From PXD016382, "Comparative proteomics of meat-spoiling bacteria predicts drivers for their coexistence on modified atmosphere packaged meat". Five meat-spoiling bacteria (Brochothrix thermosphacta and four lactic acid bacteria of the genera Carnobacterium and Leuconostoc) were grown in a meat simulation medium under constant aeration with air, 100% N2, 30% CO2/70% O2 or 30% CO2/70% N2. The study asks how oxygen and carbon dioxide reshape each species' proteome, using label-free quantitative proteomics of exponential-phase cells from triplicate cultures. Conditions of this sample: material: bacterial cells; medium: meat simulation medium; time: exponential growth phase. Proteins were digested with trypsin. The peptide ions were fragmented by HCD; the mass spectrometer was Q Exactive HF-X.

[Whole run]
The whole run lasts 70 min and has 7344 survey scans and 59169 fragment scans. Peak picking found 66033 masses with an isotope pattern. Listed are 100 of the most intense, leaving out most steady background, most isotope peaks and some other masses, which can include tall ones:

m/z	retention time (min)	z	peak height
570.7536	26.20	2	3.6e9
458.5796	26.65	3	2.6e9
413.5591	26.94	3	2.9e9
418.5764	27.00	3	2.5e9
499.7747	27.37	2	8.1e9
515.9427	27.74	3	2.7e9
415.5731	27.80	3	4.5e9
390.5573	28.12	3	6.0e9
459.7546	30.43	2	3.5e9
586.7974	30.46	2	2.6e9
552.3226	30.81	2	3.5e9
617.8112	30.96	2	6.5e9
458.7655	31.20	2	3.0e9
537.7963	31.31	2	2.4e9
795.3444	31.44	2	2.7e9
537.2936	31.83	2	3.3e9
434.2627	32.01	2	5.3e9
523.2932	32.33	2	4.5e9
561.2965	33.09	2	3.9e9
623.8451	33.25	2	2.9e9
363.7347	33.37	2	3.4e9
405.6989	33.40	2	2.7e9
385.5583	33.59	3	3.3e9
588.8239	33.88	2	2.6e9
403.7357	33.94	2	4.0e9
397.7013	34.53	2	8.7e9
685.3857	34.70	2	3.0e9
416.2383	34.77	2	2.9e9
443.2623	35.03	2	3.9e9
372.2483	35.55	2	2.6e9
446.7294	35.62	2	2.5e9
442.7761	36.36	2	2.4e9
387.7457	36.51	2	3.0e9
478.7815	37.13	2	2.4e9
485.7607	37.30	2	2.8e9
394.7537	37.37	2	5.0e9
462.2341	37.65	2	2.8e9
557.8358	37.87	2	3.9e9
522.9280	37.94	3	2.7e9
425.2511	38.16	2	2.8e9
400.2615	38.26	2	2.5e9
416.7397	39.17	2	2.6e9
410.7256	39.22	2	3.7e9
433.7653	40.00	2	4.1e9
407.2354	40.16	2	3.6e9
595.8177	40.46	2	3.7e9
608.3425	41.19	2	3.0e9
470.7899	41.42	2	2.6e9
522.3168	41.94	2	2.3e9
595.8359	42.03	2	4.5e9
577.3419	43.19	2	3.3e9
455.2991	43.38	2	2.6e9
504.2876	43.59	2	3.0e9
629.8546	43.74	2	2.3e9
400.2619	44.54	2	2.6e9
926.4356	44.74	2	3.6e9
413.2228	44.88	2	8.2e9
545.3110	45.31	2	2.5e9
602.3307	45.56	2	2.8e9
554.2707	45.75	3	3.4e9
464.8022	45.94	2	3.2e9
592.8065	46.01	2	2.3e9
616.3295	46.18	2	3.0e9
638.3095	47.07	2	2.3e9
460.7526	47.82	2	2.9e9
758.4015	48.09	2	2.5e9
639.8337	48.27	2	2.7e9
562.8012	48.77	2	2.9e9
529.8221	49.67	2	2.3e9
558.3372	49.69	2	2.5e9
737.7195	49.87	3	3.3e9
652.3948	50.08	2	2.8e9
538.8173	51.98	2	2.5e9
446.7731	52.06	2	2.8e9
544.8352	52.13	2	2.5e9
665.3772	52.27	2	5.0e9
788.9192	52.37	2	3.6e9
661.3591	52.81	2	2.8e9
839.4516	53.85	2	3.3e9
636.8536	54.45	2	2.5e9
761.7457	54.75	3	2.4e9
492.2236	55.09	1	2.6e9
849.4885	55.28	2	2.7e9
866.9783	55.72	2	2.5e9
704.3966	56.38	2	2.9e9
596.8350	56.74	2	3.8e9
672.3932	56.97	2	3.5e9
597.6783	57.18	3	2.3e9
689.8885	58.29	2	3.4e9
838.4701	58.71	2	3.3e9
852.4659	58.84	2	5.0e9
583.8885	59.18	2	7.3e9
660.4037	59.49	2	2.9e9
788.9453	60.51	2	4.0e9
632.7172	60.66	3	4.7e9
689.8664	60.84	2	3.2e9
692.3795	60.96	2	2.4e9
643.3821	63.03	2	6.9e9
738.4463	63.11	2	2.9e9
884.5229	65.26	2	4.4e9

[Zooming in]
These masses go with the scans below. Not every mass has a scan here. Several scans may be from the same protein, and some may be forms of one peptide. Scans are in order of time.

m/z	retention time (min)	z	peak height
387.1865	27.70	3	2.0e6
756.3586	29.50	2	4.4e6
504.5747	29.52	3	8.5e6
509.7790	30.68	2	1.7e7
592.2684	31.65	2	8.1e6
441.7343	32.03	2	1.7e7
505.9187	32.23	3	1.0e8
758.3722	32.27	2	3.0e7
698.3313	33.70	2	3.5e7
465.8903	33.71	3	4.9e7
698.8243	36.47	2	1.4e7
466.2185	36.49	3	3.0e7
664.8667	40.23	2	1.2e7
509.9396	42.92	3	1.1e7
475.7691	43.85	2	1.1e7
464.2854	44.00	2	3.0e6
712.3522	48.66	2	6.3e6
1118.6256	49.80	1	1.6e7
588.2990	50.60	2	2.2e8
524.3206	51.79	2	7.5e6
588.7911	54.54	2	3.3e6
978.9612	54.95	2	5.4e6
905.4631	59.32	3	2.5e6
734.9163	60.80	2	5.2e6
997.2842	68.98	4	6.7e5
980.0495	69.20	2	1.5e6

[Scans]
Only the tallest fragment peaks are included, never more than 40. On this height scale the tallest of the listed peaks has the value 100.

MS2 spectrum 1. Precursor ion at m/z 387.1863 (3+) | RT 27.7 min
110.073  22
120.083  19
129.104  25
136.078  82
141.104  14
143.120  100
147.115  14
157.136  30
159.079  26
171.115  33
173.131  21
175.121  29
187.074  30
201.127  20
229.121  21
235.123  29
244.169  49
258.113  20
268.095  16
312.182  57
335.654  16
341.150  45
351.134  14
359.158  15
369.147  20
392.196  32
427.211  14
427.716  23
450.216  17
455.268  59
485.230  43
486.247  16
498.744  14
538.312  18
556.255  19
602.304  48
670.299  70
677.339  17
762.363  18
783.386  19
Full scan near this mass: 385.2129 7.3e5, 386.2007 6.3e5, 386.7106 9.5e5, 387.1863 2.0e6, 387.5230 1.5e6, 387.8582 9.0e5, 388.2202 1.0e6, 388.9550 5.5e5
Best match: YPHEFS(-h2o)GGQR
How sure: 65%
Other contenders: something else, 35%
From: ABC transporter ATP-binding protein (oppF, A0A1D2KE04), if the peptide is right
Peak identities: 175.121 y1, 486.247 y5, 762.363 y7, 450.216 y8++, 498.744 y9++, 110.073 Imm-H, 120.083 Imm-F, 136.078 Imm-Y

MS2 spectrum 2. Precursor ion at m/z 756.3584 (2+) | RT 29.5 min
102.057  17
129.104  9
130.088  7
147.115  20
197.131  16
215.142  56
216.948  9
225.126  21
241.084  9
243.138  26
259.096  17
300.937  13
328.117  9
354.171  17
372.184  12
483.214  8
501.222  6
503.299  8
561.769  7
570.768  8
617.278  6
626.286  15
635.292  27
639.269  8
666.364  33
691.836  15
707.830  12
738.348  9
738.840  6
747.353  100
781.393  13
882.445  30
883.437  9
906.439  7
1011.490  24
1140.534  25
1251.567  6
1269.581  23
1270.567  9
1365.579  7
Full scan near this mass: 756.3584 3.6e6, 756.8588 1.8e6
Best match: ELEEETDYRAEK
How sure: 99%
Other contenders: n/a
From: NUDIX hydrolase (CNY62_09705, A0A1D2LV74)
Peak identities: 147.115 y1, 503.299 y4, 666.364 y5, 781.393 y6, 882.445 y7, 1011.490 y8, 1140.534 y9, 570.768 y9++, 1269.581 y10, 635.292 y10++, 691.836 y11++, 243.138 b2, 372.184 b3, 501.222 b4, 1365.579 b11, 129.104 y1-H2O, 130.088 y1-NH3, 561.769 y9-H2O++, 1251.567 y10-H2O, 626.286 y10-H2O++, 225.126 b2-H2O, 354.171 b3-H2O, 483.214 b4-H2O, 102.057 a1, 215.142 a2, 747.353 parent-H2O++, 241.084 internal-EE-H2O, 259.096 internal-EE

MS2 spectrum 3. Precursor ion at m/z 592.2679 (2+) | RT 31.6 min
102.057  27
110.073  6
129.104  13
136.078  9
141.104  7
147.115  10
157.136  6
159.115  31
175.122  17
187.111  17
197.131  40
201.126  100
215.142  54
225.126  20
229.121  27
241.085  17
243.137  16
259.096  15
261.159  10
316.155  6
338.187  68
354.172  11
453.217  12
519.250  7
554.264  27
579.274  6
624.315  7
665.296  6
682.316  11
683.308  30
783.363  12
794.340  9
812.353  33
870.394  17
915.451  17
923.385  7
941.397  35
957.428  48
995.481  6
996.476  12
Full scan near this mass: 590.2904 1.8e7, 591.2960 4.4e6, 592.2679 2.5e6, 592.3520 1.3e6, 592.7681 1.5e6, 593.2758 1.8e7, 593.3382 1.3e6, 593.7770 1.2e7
Compared with scan 2, the neutral mass is about 328.18 Da lighter. Recurring here: scan 2's b2. Moved by the same mass: that scan's y4 to 175.122 (y1 here), y5 to 338.187 (y2 here), y6 to 453.217 (y3 here), y7 to 554.264 (y4 here), y8 to 683.308 (y5 here).
Best match: ELEEETDYR
How sure: 99%
Other contenders: n/a
From: NUDIX hydrolase (CNY62_09705, A0A1D2LV74)
Peak identities: 175.122 y1, 338.187 y2, 453.217 y3, 554.264 y4, 683.308 y5, 812.353 y6, 941.397 y7, 243.137 b2, 665.296 y5-H2O, 794.340 y6-H2O, 923.385 y7-H2O, 225.126 b2-H2O, 354.172 b3-H2O, 102.057 a1, 215.142 a2, 241.085 internal-EE-H2O, 259.096 internal-EE, 136.078 Imm-Y

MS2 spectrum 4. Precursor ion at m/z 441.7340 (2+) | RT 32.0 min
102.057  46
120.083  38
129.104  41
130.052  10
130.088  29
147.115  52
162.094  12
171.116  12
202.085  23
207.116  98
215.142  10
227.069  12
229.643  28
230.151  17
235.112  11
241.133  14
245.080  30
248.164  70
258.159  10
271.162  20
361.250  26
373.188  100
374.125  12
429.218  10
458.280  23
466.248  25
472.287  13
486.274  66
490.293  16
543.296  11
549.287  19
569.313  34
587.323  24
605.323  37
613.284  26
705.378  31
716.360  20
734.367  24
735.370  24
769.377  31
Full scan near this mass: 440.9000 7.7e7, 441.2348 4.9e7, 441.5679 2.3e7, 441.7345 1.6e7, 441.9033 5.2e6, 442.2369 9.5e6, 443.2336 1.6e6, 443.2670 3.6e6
Best match: IGVM(ox)YAGR
How sure: 90%
Other contenders: n/a
From: ABC transporter ATP-binding protein (oppF, A0A1D2KE04)
Peak identities: 466.248 y4, 613.284 y5, 769.377 y7, 171.116 b2, 587.323 b6-CH4SO

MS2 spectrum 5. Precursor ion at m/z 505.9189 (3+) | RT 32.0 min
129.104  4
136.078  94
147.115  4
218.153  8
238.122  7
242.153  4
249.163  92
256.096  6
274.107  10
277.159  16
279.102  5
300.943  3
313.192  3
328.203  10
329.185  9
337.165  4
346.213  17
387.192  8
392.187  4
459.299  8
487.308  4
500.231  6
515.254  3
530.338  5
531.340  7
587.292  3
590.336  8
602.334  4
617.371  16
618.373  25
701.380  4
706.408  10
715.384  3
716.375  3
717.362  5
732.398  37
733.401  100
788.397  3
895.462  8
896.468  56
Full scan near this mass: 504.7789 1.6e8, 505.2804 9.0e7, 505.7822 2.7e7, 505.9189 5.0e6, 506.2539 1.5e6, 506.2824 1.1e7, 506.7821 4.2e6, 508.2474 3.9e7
Best match: AHQYVEADDAQLR
How sure: 99%
Other contenders: n/a
From: ABC transporter ATP-binding protein (oppF, A0A1D2KE04)
Peak identities: 487.308 y4, 602.334 y5, 717.362 y6, 788.397 y7, 337.165 b3, 500.231 b4, 136.078 Imm-Y

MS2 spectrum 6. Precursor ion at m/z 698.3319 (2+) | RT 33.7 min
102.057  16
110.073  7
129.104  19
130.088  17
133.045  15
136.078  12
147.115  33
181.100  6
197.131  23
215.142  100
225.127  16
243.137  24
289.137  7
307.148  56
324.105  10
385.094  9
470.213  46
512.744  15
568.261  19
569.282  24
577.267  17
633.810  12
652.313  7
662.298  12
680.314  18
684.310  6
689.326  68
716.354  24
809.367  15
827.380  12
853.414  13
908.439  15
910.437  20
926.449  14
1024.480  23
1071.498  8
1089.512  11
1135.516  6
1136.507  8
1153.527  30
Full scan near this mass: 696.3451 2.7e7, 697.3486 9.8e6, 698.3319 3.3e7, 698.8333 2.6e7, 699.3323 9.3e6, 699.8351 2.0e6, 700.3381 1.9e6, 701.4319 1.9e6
Best match: EIENGHFVYC(cam)K
How sure: 99%
Other contenders: n/a
From: ABC transporter ATP-binding protein (oppF, A0A1D2KE04)
Peak identities: 147.115 y1, 307.148 y2, 470.213 y3, 569.282 y4, 716.354 y5, 853.414 y6, 910.437 y7, 1024.480 y8, 512.744 y8++, 1153.527 y9, 577.267 y9++, 633.810 y10++, 243.137 b2, 680.314 b6, 827.380 b7, 926.449 b8, 1089.512 b9, 129.104 y1-H2O, 130.088 y1-NH3, 289.137 y2-H2O, 1135.516 y9-H2O, 1136.507 y9-NH3, 568.261 y9-H2O++, 225.127 b2-H2O, 662.298 b6-H2O, 809.367 b7-H2O, 908.439 b8-H2O, 1071.498 b9-H2O, 102.057 a1, 215.142 a2, 652.313 a6, 689.326 parent-H2O++, 324.105 internal-YC(cam), 110.073 Imm-H, 133.045 Imm-C(cam), 136.078 Imm-Y

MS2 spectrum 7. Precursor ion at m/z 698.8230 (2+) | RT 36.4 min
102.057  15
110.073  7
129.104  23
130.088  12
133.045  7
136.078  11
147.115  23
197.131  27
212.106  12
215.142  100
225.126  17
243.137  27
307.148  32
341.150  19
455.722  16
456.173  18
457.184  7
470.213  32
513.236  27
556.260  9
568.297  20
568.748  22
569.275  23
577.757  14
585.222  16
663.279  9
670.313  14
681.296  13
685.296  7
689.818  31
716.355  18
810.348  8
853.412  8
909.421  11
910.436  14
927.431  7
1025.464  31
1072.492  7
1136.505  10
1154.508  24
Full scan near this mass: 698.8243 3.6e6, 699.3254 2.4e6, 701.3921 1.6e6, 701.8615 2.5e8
Compared with scan 6, this peptide measures about 0.98 Da heavier. Recurring here: that scan's b2, y1, y2, y3, y5, y6 and y7. Shifted by that mass, divided by the ion's charge: scan 6's b6 to 681.296, b8 to 927.431, y8 to 1025.464, y8++ to 513.236, y9 to 1154.508.
Best match: EIEN(deam)GHFVYC(cam)K
How sure: 99%
Other contenders: n/a
From: ABC transporter ATP-binding protein (oppF, A0A1D2KE04)
Peak identities: 147.115 y1, 307.148 y2, 470.213 y3, 716.355 y5, 853.412 y6, 910.436 y7, 455.722 y7++, 1025.464 y8, 513.236 y8++, 1154.508 y9, 577.757 y9++, 243.137 b2, 681.296 b6, 341.150 b6++, 927.431 b8, 129.104 y1-H2O, 130.088 y1-NH3, 1136.505 y9-H2O, 568.748 y9-H2O++, 225.126 b2-H2O, 663.279 b6-H2O, 810.348 b7-H2O, 909.421 b8-H2O, 1072.492 b9-H2O, 102.057 a1, 215.142 a2, 689.818 parent-H2O++, 110.073 Imm-H, 133.045 Imm-C(cam), 136.078 Imm-Y

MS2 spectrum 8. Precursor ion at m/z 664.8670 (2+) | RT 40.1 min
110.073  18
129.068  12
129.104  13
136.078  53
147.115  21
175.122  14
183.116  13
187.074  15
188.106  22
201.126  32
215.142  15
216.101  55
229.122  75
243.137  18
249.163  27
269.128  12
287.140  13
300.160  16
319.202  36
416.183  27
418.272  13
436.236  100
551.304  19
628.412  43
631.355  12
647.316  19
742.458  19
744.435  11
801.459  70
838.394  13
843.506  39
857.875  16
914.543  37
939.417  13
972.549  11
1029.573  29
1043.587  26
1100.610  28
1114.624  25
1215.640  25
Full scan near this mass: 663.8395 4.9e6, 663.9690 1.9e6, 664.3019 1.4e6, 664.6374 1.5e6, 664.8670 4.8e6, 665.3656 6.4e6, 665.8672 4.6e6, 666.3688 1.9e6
Best match: IDAGETNPLVTAK
How sure: 99%
Other contenders: n/a
From: NUDIX hydrolase (CNY62_09705, A0A1D2LV74)
Peak identities: 147.115 y1, 319.202 y3, 418.272 y4, 628.412 y6, 742.458 y7, 843.506 y8, 972.549 y9, 1029.573 y10, 1100.610 y11, 1215.640 y12, 229.122 b2, 300.160 b3, 129.104 y1-H2O, 201.126 a2

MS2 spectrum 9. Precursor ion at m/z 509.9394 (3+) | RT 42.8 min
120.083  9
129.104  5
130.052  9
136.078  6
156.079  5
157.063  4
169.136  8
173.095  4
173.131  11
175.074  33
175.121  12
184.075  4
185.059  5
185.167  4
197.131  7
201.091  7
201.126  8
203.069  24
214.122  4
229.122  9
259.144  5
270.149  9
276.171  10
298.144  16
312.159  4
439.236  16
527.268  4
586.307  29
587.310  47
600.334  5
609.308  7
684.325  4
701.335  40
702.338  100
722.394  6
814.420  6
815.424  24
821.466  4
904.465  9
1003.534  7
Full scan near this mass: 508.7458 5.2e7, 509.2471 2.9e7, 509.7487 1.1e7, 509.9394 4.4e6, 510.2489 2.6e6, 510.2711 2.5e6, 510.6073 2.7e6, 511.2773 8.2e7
Best match: VNDPVVTYLHDQK
How sure: 90%
Other contenders: n/a
From: LacI family transcriptional regulator (BTBSAS_20211, A0A1D2KQB7)
Peak identities: 527.268 y4, 904.465 y7, 1003.534 y8, 600.334 y10++, 214.122 b2, 129.104 y1-H2O, 136.078 Imm-Y
Looks chimeric with: DSIDFYTR, charge 2, m/z 508.74; its peaks: 175.121 y1, 203.069 b2, 276.171 y2, 439.236 y3, 586.307 y4, 701.335 y5, 814.420 y6

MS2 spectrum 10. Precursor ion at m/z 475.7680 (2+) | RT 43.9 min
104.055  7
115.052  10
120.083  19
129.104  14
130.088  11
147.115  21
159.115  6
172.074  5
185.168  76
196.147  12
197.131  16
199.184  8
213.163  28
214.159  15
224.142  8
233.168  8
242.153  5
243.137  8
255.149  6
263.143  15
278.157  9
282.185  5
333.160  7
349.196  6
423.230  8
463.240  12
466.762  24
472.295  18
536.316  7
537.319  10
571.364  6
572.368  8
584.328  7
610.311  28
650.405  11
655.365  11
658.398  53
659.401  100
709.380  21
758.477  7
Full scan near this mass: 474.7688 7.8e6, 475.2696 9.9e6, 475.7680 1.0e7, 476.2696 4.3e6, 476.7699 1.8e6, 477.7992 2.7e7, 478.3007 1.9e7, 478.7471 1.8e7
Best match: QLVFNAMK
How sure: 99%
Other contenders: n/a
From: LacI family transcriptional regulator (BTBSAS_20211, A0A1D2KQB7)
Peak identities: 147.115 y1, 278.157 y2, 349.196 y3, 463.240 y4, 610.311 y5, 709.380 y6, 242.153 b2, 129.104 y1-H2O, 130.088 y1-NH3, 224.142 b2-H2O, 584.328 b5-H2O, 655.365 b6-H2O, 214.159 a2, 466.762 parent-H2O++, 333.160 internal-FNA, 104.055 Imm-M, 120.083 Imm-F

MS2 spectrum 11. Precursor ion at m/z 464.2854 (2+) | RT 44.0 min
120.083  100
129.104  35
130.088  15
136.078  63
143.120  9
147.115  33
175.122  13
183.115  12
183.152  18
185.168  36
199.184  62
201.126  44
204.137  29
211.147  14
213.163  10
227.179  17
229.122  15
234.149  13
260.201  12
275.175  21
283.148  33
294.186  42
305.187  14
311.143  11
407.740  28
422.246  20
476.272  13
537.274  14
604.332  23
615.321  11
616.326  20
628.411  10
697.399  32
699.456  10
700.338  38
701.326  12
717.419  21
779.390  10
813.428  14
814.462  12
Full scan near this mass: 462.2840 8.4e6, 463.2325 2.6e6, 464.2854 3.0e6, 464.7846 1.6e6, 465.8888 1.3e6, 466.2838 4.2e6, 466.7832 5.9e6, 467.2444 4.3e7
Best match: LPLQVMAR
How sure: 90%
Other contenders: n/a
From: MurR/RpiR family transcriptional regulator (CNY62_05555, A0A1D2KY18)
Peak identities: 175.122 y1, 476.272 y4, 604.332 y5, 717.419 y6, 407.740 y7++, 211.147 b2, 183.152 a2

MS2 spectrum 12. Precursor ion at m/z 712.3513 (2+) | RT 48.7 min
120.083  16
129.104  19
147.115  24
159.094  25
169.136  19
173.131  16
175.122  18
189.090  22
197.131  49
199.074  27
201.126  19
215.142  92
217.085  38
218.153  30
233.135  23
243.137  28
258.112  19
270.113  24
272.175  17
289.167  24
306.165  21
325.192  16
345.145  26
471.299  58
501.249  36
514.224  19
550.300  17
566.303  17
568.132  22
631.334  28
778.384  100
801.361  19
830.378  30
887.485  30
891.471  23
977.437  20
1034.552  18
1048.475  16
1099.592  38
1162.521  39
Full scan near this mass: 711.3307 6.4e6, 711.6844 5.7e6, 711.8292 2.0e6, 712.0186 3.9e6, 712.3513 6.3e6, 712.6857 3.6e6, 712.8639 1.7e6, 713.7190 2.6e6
Best match: SEDSLIPDYEVR selected as M+1
How sure: 85%
Other contenders: something else, 15%
From: MurR/RpiR family transcriptional regulator (CNY62_05555, A0A1D2KY18)
Peak identities: 175.122 y1, 566.303 y4, 778.384 y6, 891.471 y7, 217.085 b2, 199.074 b2-H2O, 514.224 b5-H2O, 189.090 a2

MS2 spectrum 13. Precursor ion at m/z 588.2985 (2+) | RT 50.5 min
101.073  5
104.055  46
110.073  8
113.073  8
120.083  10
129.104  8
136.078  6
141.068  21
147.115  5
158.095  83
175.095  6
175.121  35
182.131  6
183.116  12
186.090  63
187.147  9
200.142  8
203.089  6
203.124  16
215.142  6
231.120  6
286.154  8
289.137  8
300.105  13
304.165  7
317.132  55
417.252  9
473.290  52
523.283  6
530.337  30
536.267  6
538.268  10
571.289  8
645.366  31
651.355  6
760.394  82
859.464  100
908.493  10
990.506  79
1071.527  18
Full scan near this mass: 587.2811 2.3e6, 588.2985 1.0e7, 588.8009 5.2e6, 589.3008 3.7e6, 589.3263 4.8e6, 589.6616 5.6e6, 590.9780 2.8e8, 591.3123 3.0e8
Best match: NAMVDDLLER
How sure: 99%
Other contenders: n/a
From: ABC transporter ATP-binding protein (oppF, A0A1D2KE04)
Peak identities: 175.121 y1, 304.165 y2, 417.252 y3, 530.337 y4, 645.366 y5, 760.394 y6, 859.464 y7, 990.506 y8, 186.090 b2, 317.132 b3, 286.154 y2-H2O, 300.105 b3-NH3, 158.095 a2, 289.137 a3, 203.089 internal-AM, 203.124 internal-MV-CO, 231.120 internal-MV, 104.055 Imm-M

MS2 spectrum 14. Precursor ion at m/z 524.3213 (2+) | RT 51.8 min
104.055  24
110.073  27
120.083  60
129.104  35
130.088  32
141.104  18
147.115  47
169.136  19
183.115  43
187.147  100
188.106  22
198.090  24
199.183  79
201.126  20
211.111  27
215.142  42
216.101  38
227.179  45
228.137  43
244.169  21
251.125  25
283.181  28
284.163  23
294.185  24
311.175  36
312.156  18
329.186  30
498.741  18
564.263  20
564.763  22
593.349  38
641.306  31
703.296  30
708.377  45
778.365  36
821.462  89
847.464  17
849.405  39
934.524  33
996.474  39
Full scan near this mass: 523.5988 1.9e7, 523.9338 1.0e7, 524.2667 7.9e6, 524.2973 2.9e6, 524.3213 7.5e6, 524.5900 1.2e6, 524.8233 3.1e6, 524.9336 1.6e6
Best match: ILLDAYAIR
How sure: 99%
Other contenders: n/a
From: MurR/RpiR family transcriptional regulator (CNY62_05555, A0A1D2KY18)
Peak identities: 593.349 y5, 708.377 y6, 821.462 y7, 227.179 b2, 199.183 a2
Looks chimeric with: INTIMFAHTDMFK, charge 3, m/z 523.60; its peaks: 147.115 y1, 228.137 b2, 294.185 y2, 329.186 b3, 641.306 y5, 778.365 y6, 849.405 y7, 996.474 y8

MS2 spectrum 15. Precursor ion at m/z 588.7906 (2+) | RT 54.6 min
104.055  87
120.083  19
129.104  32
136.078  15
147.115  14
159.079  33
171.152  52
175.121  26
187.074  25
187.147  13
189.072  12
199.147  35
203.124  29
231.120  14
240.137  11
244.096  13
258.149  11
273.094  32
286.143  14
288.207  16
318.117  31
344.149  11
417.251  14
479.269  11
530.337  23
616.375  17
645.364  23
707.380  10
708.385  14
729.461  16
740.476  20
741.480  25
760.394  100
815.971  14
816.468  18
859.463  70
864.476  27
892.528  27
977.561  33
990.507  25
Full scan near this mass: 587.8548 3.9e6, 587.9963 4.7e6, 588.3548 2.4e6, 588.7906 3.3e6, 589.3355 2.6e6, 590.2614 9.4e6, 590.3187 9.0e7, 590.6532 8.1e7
Relative to scan 13, this peptide measures about 0.98 Da heavier. Shared peaks include that scan's y1, y3, y4, y5, y6, y7 and y8. Moved by the same mass: scan 13's b2 to 187.074, b3 to 318.117.
Best match: N(deam)AMVDDLLER
How sure: 98%
Other contenders: n/a
From: ABC transporter ATP-binding protein (oppF, A0A1D2KE04)
Peak identities: 175.121 y1, 417.251 y3, 530.337 y4, 645.364 y5, 760.394 y6, 859.463 y7, 990.507 y8, 187.074 b2, 318.117 b3, 159.079 a2, 203.124 internal-MV-CO, 231.120 internal-MV, 344.149 internal-DDL, 104.055 Imm-M

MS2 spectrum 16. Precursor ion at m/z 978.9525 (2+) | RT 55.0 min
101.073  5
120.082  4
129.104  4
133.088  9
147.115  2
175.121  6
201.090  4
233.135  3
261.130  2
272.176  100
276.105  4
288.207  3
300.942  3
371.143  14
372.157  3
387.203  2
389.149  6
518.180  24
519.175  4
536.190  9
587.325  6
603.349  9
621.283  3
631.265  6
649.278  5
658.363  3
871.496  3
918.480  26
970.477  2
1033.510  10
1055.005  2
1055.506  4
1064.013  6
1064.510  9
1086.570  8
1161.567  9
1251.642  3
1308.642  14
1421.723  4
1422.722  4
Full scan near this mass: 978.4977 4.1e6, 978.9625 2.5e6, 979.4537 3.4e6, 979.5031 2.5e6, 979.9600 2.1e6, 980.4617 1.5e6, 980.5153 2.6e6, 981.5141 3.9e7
Best match: EMQM(ox)IFQDPYASLDPR
How sure: 90%
Other contenders: n/a
From: ABC transporter ATP-binding protein (oppF, A0A1D2KE04)
Peak identities: 175.121 y1, 272.176 y2, 387.203 y3, 587.325 y5, 658.363 y6, 918.480 y8, 1033.510 y9, 1161.567 y10, 1308.642 y11, 1421.723 y12, 389.149 b3, 536.190 b4, 649.278 b5, 371.143 b3-H2O, 518.180 b4-H2O, 631.265 b5-H2O, 621.283 a5, 233.135 internal-M(ox)I-CO, 261.130 internal-M(ox)I, 276.105 internal-QM(ox), 101.073 Imm-Q, 120.082 Imm-F, 1422.722 y12 M+1

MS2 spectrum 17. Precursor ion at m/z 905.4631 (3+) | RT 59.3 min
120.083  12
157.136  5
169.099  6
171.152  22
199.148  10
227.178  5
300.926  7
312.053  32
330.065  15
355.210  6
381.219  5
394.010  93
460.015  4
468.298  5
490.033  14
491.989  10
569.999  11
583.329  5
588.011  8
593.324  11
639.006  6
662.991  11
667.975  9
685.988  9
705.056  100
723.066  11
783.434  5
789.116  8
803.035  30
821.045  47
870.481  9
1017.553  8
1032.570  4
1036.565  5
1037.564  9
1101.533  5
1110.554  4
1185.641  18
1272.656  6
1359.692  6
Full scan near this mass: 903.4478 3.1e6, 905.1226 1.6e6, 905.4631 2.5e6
Best match: VVSFNNSLFSQMSSPAFSSIDIHAK selected as M+1
How sure: 85%
Other contenders: something else, 15%
From: LacI family transcriptional regulator (BTBSAS_20211, A0A1D2KQB7)
Peak identities: 355.210 y3, 468.298 y4, 583.329 y5, 783.434 y7, 870.481 y8, 1017.553 y9, 1185.641 y11, 593.324 y11++, 1272.656 y12, 1359.692 y13, 199.148 b2, 171.152 a2, 120.083 Imm-F

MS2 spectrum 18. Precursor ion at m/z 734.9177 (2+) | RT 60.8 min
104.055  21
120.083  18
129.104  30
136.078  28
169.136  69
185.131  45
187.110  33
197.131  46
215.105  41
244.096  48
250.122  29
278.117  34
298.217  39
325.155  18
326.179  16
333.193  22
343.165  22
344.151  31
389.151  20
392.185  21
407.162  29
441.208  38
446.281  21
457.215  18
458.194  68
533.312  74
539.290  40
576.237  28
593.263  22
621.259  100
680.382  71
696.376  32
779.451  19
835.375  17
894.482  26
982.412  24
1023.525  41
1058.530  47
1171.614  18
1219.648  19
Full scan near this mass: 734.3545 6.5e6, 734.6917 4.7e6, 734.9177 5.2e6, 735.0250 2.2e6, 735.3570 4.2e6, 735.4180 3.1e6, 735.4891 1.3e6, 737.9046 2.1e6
Best match: LALLSELNFTGYK
How sure: 90%
Other contenders: n/a
From: MurR/RpiR family transcriptional regulator (CNY62_05555, A0A1D2KY18)
Peak identities: 1058.530 y9, 1171.614 y10, 185.131 b2, 298.217 b3, 120.083 Imm-F, 136.078 Imm-Y

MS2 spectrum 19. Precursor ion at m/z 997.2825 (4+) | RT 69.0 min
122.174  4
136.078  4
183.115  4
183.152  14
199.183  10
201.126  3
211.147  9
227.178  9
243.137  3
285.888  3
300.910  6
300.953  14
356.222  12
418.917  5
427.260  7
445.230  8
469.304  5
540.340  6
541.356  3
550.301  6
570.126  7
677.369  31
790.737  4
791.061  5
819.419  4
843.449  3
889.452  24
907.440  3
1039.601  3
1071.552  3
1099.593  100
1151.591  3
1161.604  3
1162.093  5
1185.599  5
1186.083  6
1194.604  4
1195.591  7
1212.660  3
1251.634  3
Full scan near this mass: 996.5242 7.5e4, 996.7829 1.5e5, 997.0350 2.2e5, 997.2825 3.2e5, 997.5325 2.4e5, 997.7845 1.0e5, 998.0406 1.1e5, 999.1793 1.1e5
Best match: ILELATSDDLYQTPLHPYTESLLSAIPIPDPIYER selected as M+2
How sure: 70%
Other contenders: ILELATSDDLYQ(deam)TPLHPYTESLLSAIPIPDPIYER selected as M+1, 15%
From: ABC transporter ATP-binding protein (oppF, A0A1D2KE04)
Peak identities (first sequence): 677.369 y5, 889.452 y7, 445.230 y7++, 1099.593 y9, 550.301 y9++, 1212.660 y10, 227.178 b2, 356.222 b3, 469.304 b4, 540.340 b5, 843.449 b8, 1071.552 b10, 1194.604 b21++, 1185.599 b21-H2O++, 1186.083 b21-NH3++, 199.183 a2, 183.115 internal-SL-H2O, 183.152 internal-PL-CO, 201.126 internal-SL, 211.147 internal-PL, 243.137 internal-LE, 427.260 internal-LELA, 136.078 Imm-Y

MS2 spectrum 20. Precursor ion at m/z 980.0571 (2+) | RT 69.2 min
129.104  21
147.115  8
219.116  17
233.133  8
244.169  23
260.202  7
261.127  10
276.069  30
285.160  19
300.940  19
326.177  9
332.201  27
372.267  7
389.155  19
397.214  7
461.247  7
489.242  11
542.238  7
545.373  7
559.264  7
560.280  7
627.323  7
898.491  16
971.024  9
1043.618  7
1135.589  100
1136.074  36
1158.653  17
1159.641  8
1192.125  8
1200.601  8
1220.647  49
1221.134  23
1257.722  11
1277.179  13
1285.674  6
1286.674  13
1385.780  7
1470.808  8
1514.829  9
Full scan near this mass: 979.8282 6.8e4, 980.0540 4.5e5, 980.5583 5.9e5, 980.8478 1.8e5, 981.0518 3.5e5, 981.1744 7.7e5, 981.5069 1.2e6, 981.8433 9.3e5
Best match: FAIIEQVDQEIQTAILK
How sure: 99%
Other contenders: n/a
From: MurR/RpiR family transcriptional regulator (CNY62_05555, A0A1D2KY18)
Peak identities: 147.115 y1, 260.202 y2, 545.373 y5, 1043.618 y9, 1158.653 y10, 1257.722 y11, 1385.780 y12, 1514.829 y13, 219.116 b2, 332.201 b3, 1286.674 b11, 129.104 y1-H2O

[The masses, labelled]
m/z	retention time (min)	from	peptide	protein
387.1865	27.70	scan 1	YPHEFS(-h2o)GGQR (uncertain)	oppF, if the peptide is right
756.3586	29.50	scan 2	ELEEETDYRAEK	NUDIX hydrolase (A0A1D2LV74)
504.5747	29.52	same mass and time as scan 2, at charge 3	ELEEETDYRAEK	NUDIX hydrolase (A0A1D2LV74)
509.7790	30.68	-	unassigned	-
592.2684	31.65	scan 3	ELEEETDYR	NUDIX hydrolase (A0A1D2LV74)
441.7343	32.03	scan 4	IGVM(ox)YAGR	oppF
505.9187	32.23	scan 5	AHQYVEADDAQLR	oppF
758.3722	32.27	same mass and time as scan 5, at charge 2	AHQYVEADDAQLR	oppF
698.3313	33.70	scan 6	EIENGHFVYC(cam)K	oppF
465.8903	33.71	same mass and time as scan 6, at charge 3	EIENGHFVYC(cam)K	oppF
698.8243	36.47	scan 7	EIEN(deam)GHFVYC(cam)K	oppF
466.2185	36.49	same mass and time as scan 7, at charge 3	EIEN(deam)GHFVYC(cam)K	oppF
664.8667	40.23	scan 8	IDAGETNPLVTAK	NUDIX hydrolase (A0A1D2LV74)
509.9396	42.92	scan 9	VNDPVVTYLHDQK	LacI family transcriptional regulator (A0A1D2KQB7)
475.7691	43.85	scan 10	QLVFNAMK	LacI family transcriptional regulator (A0A1D2KQB7)
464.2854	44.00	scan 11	LPLQVMAR	MurR/RpiR family transcriptional regulator (A0A1D2KY18)
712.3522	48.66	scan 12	SEDSLIPDYEVR selected as M+1	MurR/RpiR family transcriptional regulator (A0A1D2KY18)
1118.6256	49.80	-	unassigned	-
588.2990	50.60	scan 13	NAMVDDLLER	oppF
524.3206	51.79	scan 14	ILLDAYAIR	MurR/RpiR family transcriptional regulator (A0A1D2KY18)
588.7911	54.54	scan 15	N(deam)AMVDDLLER	oppF
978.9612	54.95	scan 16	EMQM(ox)IFQDPYASLDPR	oppF
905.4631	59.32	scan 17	VVSFNNSLFSQMSSPAFSSIDIHAK selected as M+1	LacI family transcriptional regulator (A0A1D2KQB7)
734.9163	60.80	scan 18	LALLSELNFTGYK	MurR/RpiR family transcriptional regulator (A0A1D2KY18)
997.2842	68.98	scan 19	ILELATSDDLYQTPLHPYTESLLSAIPIPDPIYER selected as M+2 (uncertain)	oppF
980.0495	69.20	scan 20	FAIIEQVDQEIQTAILK	MurR/RpiR family transcriptional regulator (A0A1D2KY18)

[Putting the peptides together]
- Scans 2, 3 and 8: 3 peptides of NUDIX hydrolase (CNY62_09705, A0A1D2LV74). These scans cover residues 79-91 and 93-104 of its 183 residues.
- Scans 4, 5, 6, 7, 13, 15, 16 and 19: 6 peptides of ABC transporter ATP-binding protein (oppF, A0A1D2KE04). These scans cover residues 92-107, 131-140, 225-267 and 278-301 of its 322 residues. Scan 1 may belong here too.
- Scans 9, 10 and 17: 3 peptides of LacI family transcriptional regulator (BTBSAS_20211, A0A1D2KQB7). These scans cover residues 34-41, 131-143 and 271-295 of its 329 residues.
- Scans 11, 12, 14, 18 and 20: 5 peptides of MurR/RpiR family transcriptional regulator (CNY62_05555, A0A1D2KY18). These scans cover residues 77-93, 208-232 and 235-251 of its 258 residues.